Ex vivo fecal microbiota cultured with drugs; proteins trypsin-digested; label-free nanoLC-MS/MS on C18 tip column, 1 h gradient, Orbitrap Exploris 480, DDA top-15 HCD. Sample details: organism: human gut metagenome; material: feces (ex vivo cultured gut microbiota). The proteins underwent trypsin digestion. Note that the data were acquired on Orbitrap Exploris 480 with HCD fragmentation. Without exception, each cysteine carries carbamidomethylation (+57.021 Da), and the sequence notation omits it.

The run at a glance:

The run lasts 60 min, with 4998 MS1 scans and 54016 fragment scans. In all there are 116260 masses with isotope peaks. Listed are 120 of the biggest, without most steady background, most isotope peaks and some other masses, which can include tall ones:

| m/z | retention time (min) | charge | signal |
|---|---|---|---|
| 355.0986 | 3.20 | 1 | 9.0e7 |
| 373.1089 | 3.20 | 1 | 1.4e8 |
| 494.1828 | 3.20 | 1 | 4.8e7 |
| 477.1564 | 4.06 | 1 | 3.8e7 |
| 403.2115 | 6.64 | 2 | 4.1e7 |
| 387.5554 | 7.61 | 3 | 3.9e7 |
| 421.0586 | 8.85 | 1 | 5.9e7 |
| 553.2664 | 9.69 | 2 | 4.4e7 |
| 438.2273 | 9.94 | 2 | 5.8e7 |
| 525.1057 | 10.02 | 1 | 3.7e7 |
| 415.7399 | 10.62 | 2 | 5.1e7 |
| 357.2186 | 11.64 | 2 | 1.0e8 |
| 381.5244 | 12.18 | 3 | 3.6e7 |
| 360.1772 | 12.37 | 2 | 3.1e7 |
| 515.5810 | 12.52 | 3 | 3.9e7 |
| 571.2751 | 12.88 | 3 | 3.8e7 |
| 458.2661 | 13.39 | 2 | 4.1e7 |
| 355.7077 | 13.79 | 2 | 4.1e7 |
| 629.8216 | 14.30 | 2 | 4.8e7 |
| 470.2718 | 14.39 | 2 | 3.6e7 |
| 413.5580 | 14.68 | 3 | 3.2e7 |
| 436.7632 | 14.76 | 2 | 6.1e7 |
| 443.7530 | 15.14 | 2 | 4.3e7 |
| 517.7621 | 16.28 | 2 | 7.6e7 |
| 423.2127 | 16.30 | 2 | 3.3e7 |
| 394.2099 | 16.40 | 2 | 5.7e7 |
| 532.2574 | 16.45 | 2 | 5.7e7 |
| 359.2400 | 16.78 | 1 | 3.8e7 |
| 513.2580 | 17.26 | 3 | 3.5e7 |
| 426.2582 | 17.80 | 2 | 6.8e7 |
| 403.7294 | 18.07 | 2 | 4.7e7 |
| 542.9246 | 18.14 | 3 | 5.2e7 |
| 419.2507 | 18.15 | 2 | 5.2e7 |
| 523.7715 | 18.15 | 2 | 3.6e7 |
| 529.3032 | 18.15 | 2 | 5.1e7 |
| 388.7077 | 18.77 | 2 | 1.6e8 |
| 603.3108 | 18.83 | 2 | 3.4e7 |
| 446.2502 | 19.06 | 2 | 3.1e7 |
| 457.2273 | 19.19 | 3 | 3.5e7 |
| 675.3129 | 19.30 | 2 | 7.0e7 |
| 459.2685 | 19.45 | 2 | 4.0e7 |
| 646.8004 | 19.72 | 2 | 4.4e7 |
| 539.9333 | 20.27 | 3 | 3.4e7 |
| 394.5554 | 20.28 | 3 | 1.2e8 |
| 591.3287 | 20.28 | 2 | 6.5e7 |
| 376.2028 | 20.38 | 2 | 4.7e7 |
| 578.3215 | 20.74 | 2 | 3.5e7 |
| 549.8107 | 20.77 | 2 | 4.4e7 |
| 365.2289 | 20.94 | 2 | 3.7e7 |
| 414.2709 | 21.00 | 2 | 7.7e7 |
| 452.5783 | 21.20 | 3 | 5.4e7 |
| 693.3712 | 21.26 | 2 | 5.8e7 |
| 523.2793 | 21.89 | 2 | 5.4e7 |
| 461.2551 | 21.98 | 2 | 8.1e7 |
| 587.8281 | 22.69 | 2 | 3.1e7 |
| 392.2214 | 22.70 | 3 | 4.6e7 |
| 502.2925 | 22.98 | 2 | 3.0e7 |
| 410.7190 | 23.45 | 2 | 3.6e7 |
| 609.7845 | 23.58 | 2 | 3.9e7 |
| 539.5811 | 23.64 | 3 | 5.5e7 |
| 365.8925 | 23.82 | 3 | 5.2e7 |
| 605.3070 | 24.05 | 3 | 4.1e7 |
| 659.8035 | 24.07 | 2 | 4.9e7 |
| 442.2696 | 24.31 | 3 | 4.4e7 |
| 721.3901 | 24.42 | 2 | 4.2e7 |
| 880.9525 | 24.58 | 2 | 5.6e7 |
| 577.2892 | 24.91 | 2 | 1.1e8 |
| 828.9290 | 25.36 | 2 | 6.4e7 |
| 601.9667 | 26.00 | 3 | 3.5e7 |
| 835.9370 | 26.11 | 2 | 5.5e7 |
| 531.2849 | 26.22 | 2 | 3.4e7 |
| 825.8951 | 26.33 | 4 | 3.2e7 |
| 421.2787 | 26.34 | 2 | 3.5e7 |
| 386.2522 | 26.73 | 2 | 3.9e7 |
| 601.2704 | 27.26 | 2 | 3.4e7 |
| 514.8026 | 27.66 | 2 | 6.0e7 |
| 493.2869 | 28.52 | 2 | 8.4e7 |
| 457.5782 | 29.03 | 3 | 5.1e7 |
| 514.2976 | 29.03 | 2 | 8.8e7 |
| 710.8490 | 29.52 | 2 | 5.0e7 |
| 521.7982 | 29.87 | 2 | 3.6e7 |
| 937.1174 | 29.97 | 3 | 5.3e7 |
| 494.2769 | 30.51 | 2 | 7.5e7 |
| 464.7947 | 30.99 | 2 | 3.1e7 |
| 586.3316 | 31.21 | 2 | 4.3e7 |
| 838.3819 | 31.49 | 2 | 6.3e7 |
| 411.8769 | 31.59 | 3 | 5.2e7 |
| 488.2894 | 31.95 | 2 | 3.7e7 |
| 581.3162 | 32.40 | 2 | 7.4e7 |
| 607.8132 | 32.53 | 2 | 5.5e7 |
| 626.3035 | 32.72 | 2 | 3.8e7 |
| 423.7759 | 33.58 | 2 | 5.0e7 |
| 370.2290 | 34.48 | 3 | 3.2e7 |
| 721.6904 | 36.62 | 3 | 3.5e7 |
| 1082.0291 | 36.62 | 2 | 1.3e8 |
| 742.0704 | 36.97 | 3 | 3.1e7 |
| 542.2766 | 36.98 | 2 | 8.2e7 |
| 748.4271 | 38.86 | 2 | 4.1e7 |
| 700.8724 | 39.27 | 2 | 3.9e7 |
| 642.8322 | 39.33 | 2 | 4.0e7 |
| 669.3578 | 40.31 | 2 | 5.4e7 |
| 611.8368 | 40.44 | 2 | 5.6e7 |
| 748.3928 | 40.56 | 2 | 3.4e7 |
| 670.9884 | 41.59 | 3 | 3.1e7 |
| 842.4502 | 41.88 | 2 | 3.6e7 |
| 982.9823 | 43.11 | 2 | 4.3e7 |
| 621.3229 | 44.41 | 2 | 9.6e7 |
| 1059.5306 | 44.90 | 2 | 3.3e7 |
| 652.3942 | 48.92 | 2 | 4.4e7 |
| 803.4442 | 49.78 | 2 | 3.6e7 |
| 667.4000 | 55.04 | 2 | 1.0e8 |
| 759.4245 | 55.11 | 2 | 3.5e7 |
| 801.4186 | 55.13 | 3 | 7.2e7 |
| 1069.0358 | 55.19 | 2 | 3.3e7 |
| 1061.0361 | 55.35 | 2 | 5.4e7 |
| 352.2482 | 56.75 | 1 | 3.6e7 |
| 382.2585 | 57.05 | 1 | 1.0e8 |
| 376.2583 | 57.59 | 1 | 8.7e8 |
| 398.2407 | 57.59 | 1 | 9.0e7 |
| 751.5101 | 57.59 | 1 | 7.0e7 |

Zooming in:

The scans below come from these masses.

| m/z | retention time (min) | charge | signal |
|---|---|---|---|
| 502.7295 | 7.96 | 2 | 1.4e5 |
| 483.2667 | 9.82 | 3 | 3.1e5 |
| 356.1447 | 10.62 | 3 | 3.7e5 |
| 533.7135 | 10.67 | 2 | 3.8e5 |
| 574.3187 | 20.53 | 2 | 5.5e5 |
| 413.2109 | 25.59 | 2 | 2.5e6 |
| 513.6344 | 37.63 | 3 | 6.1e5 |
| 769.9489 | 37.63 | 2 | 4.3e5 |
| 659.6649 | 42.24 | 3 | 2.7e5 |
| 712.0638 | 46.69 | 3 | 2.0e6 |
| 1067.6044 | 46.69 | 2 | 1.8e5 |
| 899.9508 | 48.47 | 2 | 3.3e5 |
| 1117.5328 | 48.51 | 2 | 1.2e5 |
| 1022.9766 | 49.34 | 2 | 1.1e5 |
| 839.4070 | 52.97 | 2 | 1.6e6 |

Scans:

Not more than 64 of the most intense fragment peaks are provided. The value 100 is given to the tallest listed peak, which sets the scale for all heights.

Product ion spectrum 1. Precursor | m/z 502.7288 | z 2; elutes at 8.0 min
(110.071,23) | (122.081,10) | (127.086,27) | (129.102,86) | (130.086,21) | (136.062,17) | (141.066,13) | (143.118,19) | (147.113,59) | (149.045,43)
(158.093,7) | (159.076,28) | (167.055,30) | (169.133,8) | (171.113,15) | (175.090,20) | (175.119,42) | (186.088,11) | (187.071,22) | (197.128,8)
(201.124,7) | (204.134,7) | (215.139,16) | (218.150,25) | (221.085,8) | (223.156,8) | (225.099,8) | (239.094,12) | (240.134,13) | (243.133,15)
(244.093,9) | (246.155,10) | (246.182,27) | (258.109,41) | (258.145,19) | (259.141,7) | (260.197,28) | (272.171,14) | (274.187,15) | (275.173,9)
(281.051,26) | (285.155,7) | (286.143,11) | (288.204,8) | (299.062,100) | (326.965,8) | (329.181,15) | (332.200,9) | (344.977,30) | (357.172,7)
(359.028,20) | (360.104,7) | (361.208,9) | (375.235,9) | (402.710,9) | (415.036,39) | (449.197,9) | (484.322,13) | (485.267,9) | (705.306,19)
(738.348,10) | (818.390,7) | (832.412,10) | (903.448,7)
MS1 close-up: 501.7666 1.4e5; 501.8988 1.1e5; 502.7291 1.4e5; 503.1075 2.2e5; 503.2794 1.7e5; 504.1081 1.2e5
Ion assignments: y1 (147.11) | y2 (275.17) | y6 (705.31) | y7 (818.39) | b2 (187.07) | y1-H2O (129.10) | y1-NH3 (130.09) | y2-NH3 (258.15) | y3-NH3 (329.18) | a2 (159.08)
Plausible peptides:
- GEIDEDAQK (98%)

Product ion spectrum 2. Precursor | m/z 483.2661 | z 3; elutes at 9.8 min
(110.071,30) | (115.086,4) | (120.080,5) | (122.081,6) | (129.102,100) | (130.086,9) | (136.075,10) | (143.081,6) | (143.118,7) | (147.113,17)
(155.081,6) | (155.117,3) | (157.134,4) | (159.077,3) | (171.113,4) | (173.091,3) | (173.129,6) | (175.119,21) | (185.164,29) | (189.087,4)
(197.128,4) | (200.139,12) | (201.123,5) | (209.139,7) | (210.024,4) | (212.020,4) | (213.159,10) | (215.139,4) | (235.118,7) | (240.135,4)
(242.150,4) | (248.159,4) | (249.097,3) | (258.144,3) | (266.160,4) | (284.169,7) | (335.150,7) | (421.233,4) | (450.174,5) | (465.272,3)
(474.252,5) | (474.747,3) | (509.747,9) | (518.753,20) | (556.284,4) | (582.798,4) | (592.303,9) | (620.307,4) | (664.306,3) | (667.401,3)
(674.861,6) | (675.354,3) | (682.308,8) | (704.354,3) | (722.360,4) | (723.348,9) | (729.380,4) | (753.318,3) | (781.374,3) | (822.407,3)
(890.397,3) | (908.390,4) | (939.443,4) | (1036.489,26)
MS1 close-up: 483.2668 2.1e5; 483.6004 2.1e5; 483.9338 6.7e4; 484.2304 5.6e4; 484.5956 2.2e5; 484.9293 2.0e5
Ion assignments: y1 (147.11) | y2 (284.17) | y3 (421.23) | y5 (682.31) | y6 (781.37) | y8 (939.44) | y9 (1036.49) | y9²⁺ (518.75) | y10²⁺ (582.80) | y12²⁺ (674.86) | b2 (213.16) | y1-H2O (129.10) | y1-NH3 (130.09) | y2-H2O (266.16) | y9-H2O²⁺ (509.75) | a2 (185.16) | internal GTV-H2O (240.14) | internal GTV (258.14) | Imm-H (110.07)
Plausible peptides:
- VLAKPGTVTCHHK (99%)

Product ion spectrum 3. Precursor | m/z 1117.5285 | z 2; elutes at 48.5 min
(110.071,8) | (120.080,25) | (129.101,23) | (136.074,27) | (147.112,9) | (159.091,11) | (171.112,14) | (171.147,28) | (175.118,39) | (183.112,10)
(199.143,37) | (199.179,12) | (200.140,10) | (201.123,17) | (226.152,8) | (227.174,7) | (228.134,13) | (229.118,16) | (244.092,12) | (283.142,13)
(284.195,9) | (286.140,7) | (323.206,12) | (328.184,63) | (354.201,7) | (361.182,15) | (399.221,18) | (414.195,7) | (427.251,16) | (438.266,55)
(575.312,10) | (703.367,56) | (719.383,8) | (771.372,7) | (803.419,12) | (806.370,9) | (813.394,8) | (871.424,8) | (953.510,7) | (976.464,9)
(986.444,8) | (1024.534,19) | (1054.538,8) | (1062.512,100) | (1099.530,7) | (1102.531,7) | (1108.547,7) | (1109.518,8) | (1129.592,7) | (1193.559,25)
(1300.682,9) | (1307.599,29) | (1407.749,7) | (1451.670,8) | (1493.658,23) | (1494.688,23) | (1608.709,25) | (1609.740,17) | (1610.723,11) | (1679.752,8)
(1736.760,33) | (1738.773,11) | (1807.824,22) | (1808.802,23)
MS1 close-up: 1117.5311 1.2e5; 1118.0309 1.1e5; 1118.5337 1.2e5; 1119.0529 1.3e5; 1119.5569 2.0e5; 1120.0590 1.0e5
Ion assignments: y1 (175.12) | y3 (361.18) | y5 (575.31) | y7 (703.37) | y10 (1062.51) | y11 (1193.56) | y12 (1307.60) | y13 (1493.66) | y14 (1608.71) | y15 (1679.75) | y16 (1736.76) | y17 (1807.82) | b2 (199.14) | b3 (328.18) | b4 (427.25) | a2 (171.15) | internal VA (171.11) | internal VE-CO (201.12) | internal VAG (228.13) | internal VE (229.12) | internal GAD (244.09) | internal VEVA (399.22) | Imm-F (120.08) | Imm-W (159.09)
Plausible peptides:
- VVEVAGADWNMPFDGATLADR (99%)

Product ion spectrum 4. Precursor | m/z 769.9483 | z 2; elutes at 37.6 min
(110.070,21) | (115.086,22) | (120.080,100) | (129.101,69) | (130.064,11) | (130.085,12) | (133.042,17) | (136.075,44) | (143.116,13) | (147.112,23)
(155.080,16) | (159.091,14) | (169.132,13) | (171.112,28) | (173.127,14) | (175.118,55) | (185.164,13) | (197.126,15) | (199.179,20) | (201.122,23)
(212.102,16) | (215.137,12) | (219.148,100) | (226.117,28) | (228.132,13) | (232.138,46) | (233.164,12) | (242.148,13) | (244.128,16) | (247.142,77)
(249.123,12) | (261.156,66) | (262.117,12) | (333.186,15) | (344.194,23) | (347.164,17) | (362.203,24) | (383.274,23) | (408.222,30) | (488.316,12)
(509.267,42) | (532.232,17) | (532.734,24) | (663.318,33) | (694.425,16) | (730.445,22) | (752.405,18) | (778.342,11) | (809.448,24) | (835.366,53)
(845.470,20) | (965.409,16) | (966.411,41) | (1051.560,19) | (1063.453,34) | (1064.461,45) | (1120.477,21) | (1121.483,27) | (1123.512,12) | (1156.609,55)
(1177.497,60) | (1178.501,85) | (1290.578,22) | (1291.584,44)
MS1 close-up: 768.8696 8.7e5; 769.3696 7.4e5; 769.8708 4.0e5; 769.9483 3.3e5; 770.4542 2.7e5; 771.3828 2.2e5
Ion assignments: y1 (175.12) | y4 (488.32) | y6 (730.45) | y7 (845.47) | y10 (1156.61) | b3 (383.27) | b6 (694.43) | b7 (809.45) | b9 (1051.56) | a2 (199.18)
Plausible peptides:
- LLRPVDDLELTVR (75%)

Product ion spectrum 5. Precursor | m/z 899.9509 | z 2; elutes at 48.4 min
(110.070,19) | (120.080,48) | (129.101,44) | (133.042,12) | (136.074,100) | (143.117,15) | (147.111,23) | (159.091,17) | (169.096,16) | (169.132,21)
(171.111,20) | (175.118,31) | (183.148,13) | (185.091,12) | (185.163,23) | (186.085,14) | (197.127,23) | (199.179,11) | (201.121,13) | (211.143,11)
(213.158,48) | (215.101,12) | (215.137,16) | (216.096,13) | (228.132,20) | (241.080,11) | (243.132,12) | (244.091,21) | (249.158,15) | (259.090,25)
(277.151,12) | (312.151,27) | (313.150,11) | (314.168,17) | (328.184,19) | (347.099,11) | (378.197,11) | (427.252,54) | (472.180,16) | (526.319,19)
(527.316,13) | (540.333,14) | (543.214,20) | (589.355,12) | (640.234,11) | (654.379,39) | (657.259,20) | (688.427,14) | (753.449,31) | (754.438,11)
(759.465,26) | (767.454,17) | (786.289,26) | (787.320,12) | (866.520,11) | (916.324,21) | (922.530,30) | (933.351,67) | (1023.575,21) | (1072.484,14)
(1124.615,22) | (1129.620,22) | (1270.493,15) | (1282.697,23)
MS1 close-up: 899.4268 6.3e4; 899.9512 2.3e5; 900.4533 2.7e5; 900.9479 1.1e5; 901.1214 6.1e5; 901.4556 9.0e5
Ion assignments: y8 (933.35) | b2 (213.16) | b4 (427.25) | b5 (526.32) | b8 (753.45) | b9 (866.52) | y2-H2O (259.09) | y8-NH3 (916.32) | a2 (185.16) | internal LGG (228.13) | internal PVD (312.15) | internal VDV (314.17) | internal LVD (328.18) | internal DCA (347.10) | internal PVDC (472.18) | internal PVDCAN (657.26) | Imm-C(cam) (133.04)
Plausible peptides:
- VLVDVLGGIPVDCANEE (90%)

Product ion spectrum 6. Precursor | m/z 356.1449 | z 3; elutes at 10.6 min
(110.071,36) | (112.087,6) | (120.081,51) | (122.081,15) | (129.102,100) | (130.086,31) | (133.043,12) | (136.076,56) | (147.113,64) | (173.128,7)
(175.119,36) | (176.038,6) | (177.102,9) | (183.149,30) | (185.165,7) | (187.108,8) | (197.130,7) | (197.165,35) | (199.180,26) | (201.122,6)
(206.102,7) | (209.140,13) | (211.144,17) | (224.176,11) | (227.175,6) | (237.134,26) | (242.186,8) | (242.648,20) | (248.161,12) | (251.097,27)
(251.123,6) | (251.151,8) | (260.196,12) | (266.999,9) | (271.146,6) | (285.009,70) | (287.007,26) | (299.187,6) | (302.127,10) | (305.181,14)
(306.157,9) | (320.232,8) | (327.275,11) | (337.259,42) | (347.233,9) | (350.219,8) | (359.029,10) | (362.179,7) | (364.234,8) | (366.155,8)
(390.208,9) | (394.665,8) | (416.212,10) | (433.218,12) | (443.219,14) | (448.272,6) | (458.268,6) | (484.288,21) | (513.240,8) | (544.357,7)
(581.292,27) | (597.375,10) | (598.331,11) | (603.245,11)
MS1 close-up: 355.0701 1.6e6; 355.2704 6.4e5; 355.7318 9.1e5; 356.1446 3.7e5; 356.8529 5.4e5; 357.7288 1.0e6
Ion assignments: y1 (175.12) | y2 (306.16) | y3 (443.22) | y4 (603.25) | y4²⁺ (302.13) | y6²⁺ (366.16) | y7²⁺ (394.67) | Imm-H (110.07) | Imm-R-NH3 (112.09) | Imm-C(cam) (133.04) | Imm-Y (136.08)
Plausible peptides:
- DYGGACHMR (99%)

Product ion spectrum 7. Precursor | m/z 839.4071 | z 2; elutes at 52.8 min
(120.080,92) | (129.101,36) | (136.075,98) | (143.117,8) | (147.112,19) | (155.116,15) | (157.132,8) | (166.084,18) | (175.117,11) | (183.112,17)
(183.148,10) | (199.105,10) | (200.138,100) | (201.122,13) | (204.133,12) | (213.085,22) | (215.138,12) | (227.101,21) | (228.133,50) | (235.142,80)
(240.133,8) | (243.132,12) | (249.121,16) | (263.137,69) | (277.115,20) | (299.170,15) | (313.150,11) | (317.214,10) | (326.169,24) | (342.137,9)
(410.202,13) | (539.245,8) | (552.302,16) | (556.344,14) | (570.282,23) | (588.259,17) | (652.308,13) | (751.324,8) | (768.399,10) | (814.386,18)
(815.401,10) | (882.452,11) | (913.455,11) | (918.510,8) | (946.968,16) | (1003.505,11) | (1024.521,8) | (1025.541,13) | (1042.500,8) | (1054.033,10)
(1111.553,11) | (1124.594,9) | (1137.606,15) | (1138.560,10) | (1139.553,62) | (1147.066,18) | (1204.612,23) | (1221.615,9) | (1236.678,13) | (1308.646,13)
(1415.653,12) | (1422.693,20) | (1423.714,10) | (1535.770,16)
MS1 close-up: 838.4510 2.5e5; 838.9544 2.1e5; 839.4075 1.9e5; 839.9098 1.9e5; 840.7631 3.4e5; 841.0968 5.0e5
Ion assignments: y1 (147.11) | y4 (552.30) | y6 (814.39) | y7 (913.46) | y8 (1042.50) | y9 (1139.55) | y9²⁺ (570.28) | y11 (1415.65) | b2 (263.14) | b3 (410.20) | b4 (539.25) | y1-H2O (129.10) | a2 (235.14) | internal PEV (326.17) | internal PEVFD (588.26) | internal PEVFDY (751.32) | Imm-F (120.08) | Imm-Y (136.08)
Plausible peptides:
- YVFEPEVFDYLEK (99%)

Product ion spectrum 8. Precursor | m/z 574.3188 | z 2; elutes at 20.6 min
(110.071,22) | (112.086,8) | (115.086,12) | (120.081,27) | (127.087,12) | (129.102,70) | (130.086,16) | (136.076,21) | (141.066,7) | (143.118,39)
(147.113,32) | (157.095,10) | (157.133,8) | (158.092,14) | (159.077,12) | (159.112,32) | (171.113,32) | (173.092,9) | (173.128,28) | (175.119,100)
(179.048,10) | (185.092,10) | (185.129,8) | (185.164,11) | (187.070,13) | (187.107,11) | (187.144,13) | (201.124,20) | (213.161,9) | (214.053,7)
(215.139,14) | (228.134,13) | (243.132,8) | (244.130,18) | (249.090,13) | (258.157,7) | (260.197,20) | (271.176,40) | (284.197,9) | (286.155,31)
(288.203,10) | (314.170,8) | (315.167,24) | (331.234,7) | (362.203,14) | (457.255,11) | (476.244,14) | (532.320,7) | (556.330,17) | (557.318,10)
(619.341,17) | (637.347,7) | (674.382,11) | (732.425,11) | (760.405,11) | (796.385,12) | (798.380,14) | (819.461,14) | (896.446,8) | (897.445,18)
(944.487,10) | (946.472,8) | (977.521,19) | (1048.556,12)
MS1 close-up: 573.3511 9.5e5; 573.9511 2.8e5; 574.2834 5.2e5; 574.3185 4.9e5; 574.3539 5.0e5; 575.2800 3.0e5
Ion assignments: y1 (147.11) | y3 (362.20) | y6 (619.34) | y7 (732.43) | y8 (819.46) | y10 (977.52) | y11 (1048.56) | b2 (171.11) | b3 (228.13) | y1-H2O (129.10) | y1-NH3 (130.09) | a2 (143.12)
Plausible peptides:
- VAGTSLSGLSQK (99%)

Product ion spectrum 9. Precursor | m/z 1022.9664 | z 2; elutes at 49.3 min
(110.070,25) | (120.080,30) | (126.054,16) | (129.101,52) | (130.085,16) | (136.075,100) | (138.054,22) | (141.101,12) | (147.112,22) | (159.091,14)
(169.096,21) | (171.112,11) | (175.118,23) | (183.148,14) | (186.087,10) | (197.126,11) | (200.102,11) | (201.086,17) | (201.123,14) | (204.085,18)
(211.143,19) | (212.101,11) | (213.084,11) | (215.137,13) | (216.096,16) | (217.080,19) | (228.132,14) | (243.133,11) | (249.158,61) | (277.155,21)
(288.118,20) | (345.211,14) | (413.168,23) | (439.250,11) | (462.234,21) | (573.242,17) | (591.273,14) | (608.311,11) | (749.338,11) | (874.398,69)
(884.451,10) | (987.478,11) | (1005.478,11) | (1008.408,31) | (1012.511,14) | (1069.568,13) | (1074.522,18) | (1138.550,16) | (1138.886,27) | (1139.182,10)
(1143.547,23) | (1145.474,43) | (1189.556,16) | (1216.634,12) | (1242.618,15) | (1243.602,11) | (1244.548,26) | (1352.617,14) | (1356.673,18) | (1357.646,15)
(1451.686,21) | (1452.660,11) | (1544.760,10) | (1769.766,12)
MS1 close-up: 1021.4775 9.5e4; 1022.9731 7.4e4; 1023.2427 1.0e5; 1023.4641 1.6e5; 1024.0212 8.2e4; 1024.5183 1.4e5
Ion assignments: y1 (147.11) | y3 (462.23) | y4 (591.27) | y6 (874.40) | y7 (987.48) | y8 (1074.52) | y9 (1189.56) | y10 (1352.62) | b2 (277.16) | b14 (1769.77) | y1-H2O (129.10) | y1-NH3 (130.09) | a2 (249.16) | internal SEA (288.12) | Imm-Y (136.08) | Imm-W (159.09)
Plausible peptides:
- YISEAEYDSLPWEWEK (99%)

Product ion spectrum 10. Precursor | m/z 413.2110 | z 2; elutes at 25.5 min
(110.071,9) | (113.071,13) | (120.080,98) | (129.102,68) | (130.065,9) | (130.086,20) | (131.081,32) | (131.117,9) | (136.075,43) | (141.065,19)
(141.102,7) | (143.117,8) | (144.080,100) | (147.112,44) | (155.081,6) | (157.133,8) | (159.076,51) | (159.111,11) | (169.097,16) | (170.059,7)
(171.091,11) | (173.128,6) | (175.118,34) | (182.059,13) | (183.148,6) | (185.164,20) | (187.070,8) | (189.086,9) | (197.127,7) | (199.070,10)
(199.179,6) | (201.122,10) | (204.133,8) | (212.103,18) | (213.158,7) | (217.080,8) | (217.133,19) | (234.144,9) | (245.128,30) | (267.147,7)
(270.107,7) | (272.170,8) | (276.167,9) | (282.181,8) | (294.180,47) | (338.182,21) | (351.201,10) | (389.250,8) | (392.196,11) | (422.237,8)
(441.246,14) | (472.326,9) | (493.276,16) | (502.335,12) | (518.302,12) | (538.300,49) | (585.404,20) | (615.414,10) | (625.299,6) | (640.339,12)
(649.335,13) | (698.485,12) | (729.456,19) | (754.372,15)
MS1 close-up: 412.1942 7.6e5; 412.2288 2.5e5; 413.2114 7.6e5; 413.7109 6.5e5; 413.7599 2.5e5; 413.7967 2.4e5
Ion assignments: y1 (147.11) | y2 (294.18) | y3 (441.25) | y4 (538.30) | y6 (754.37) | b2 (159.08) | y1-H2O (129.10) | y1-NH3 (130.09) | y2-H2O (276.17) | y5-H2O (649.34) | b2-H2O (141.07) | b3-H2O (270.11) | a2 (131.08) | internal PFF (392.20) | Imm-F (120.08)
Plausible peptides:
- ASEPFFK (95%)
Another precursor seems to contribute: DAFAAGFK, 2+, precursor 413.71. Ions: b2 (187.07) | y3 (351.20) | y4 (422.24) | y5 (493.28) | y6 (640.34)

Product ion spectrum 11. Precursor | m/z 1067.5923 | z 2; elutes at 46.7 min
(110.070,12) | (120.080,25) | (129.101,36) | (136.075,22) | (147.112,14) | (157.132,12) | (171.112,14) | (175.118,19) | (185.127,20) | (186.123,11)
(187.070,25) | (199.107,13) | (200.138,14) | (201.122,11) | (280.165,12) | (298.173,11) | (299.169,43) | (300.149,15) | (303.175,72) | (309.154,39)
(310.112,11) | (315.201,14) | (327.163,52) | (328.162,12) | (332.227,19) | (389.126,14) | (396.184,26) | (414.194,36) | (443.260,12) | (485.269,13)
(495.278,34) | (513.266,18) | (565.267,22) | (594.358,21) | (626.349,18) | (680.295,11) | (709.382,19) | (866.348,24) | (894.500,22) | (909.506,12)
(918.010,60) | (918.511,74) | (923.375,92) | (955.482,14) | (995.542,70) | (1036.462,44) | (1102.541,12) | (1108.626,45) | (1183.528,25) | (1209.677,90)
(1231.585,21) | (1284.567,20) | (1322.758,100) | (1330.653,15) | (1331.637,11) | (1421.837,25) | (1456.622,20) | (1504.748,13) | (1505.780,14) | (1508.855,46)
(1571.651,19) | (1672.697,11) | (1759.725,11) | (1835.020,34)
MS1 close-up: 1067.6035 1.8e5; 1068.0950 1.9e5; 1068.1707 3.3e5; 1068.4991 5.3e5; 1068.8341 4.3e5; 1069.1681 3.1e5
Ion assignments: y1 (147.11) | y3 (332.23) | y5 (594.36) | y8 (894.50) | y9 (995.54) | y10 (1108.63) | y11 (1209.68) | y12 (1322.76) | y13 (1421.84) | y14 (1508.86) | y17 (1835.02) | y17²⁺ (918.01) | b2 (187.07) | y1-H2O (129.10) | y3-NH3 (315.20) | internal PTQ-H2O (309.15) | internal PTQ (327.16) | internal PTQS (414.19) | internal PTQSV (513.27) | internal PTQSVL (626.35) | Imm-Y (136.08) | y17²⁺ iso1 (918.51)
Plausible peptides:
- DAIPTQSVLTITSNVVYGKK (99%)

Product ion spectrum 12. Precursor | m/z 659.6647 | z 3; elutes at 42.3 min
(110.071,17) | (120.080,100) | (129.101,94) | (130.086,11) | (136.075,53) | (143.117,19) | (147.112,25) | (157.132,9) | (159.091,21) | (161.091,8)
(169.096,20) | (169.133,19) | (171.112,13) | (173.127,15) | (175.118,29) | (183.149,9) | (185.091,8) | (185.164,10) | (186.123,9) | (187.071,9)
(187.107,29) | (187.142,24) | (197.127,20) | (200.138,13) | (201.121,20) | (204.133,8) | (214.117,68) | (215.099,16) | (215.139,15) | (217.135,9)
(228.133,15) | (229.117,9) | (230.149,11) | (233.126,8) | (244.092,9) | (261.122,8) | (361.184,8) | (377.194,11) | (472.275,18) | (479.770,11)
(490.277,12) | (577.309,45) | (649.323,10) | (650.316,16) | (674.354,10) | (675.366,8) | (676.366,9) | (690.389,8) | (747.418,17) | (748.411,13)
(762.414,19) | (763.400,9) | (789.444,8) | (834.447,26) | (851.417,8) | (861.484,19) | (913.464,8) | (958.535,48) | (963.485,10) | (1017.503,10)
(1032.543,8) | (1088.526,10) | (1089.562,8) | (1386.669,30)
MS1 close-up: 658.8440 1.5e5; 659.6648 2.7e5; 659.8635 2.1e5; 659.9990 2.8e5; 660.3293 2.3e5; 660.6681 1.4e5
Ion assignments: y1 (175.12) | y3 (377.19) | y4 (490.28) | y5 (577.31) | y6 (690.39) | y7 (747.42) | y8 (834.45) | y9 (963.49) | y12 (1386.67) | b2 (215.10) | b7 (851.42) | a2 (187.11) | Imm-F (120.08) | Imm-Y (136.08)
Plausible peptides:
- VDFTKPYYESGLSIMAR (99%)

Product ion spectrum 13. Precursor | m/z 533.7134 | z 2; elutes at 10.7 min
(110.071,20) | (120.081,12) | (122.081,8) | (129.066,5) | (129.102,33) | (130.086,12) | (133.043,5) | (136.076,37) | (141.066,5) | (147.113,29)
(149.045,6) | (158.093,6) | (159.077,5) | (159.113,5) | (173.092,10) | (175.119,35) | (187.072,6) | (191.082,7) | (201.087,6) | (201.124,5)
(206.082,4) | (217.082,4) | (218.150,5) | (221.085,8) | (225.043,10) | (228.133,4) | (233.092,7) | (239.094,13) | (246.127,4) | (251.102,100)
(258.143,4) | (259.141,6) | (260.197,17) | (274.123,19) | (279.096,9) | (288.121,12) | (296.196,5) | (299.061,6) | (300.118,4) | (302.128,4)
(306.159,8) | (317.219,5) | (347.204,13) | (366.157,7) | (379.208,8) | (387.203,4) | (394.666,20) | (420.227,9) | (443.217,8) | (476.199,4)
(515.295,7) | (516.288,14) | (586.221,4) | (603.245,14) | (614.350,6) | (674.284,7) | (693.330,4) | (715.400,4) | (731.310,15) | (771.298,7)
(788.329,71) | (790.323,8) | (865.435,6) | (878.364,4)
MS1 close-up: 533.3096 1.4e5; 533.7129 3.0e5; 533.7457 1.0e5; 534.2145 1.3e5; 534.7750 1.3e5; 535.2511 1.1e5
The same neutral mass as scan 6, in a different charge state and at about the same time. The peaks in common include that scan's y1, y2, y3, y4, y4²⁺, y6²⁺ and y7²⁺.
Ion assignments: y1 (175.12) | y2 (306.16) | y3 (443.22) | y4 (603.25) | y4²⁺ (302.13) | y5 (674.28) | y6 (731.31) | y6²⁺ (366.16) | y7 (788.33) | y7²⁺ (394.67) | y8²⁺ (476.20) | b2 (279.10) | y1-NH3 (158.09) | y4-NH3 (586.22) | y7-NH3 (771.30) | a2 (251.10) | internal GA (129.07) | Imm-H (110.07) | Imm-C(cam) (133.04) | Imm-Y (136.08)
Plausible peptides:
- DYGGACHMR (99%)

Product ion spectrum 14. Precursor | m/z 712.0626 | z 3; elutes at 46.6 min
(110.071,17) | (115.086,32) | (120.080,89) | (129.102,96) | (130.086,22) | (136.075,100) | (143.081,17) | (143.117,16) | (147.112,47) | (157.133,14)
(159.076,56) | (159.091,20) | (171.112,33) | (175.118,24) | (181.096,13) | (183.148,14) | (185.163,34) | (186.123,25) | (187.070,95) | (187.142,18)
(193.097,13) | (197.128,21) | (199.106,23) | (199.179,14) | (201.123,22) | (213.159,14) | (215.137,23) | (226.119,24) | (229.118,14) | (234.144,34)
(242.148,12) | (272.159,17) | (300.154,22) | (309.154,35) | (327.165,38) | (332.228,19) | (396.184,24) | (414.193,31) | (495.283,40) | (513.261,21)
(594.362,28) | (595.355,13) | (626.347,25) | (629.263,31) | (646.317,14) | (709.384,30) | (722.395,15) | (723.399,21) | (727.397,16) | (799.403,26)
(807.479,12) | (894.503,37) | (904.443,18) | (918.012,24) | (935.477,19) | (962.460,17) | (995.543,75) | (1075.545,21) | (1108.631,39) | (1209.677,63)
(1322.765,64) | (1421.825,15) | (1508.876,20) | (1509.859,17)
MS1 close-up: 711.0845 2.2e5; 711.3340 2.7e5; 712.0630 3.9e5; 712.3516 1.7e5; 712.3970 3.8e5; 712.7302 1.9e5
The same neutral mass as scan 11, in a different charge state and at about the same time. Recurring here: scan 11's y8, y9, y10, y11, y12, y13, y14 and y17²⁺.
Ion assignments: y1 (147.11) | y3 (332.23) | y4 (495.28) | y5 (594.36) | y7 (807.48) | y8 (894.50) | y9 (995.54) | y10 (1108.63) | y11 (1209.68) | y12 (1322.77) | y13 (1421.83) | y14 (1508.88) | y17²⁺ (918.01) | b2 (187.07) | b3 (300.15) | y1-H2O (129.10) | y1-NH3 (130.09) | a2 (159.08) | a3 (272.16) | internal PT-CO (171.11) | internal PT-H2O (181.10) | internal VL-CO (185.16) | internal GK (186.12) | internal LT-CO (187.14) | internal LT-H2O (197.13) | internal PT (199.11) | internal VL (213.16) | internal LT (215.14) | internal PTQ-H2O (309.15) | internal PTQ (327.17) | internal PTQS (414.19) | internal PTQSV (513.26) | internal PTQSVL (626.35) | Imm-Y (136.08)
Plausible peptides:
- DAIPTQSVLTITSNVVYGKK (99%)

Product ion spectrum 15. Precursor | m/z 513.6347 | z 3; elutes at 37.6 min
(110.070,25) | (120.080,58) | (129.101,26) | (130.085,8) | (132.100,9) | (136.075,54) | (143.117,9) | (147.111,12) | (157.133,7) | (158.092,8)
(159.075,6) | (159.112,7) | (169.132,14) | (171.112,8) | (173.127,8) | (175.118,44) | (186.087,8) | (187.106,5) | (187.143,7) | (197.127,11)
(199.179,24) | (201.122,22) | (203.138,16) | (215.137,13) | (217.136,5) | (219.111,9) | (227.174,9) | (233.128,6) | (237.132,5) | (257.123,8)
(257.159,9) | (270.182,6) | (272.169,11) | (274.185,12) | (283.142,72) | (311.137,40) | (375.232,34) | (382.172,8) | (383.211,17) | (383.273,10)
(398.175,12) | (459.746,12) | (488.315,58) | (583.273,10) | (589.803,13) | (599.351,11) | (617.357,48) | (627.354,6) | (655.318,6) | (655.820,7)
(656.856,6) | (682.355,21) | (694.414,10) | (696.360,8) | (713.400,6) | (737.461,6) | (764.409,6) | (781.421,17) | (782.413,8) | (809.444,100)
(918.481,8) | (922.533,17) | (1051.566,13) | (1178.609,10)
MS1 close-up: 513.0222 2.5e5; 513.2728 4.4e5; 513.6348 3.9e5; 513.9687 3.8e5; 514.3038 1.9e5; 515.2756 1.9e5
Ion assignments: y1 (175.12) | y2 (274.19) | y3 (375.23) | y4 (488.32) | y5 (617.36) | y11²⁺ (656.86) | y12²⁺ (713.40) | b2 (227.17) | b3 (383.27) | b6 (694.41) | b7 (809.44) | b8 (922.53) | b9 (1051.57) | y1-NH3 (158.09) | y2-NH3 (257.16) | y5-H2O (599.35) | a2 (199.18)
Plausible peptides:
- LLRPVDDLELTVR (99%)

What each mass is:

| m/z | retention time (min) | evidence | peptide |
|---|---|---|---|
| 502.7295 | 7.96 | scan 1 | GEIDEDAQK |
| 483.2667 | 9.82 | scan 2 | VLAKPGTVTCHHK |
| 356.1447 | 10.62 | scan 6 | DYGGACHMR |
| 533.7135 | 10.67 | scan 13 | DYGGACHMR |
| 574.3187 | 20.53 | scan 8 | VAGTSLSGLSQK |
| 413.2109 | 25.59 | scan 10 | ASEPFFK |
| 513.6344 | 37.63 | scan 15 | LLRPVDDLELTVR |
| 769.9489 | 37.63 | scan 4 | LLRPVDDLELTVR (uncertain) |
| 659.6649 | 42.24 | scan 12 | VDFTKPYYESGLSIMAR |
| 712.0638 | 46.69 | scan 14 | DAIPTQSVLTITSNVVYGKK |
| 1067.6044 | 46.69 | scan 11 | DAIPTQSVLTITSNVVYGKK |
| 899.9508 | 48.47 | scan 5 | VLVDVLGGIPVDCANEE |
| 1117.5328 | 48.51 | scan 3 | VVEVAGADWNMPFDGATLADR |
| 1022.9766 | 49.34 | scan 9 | YISEAEYDSLPWEWEK |
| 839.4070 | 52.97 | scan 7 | YVFEPEVFDYLEK |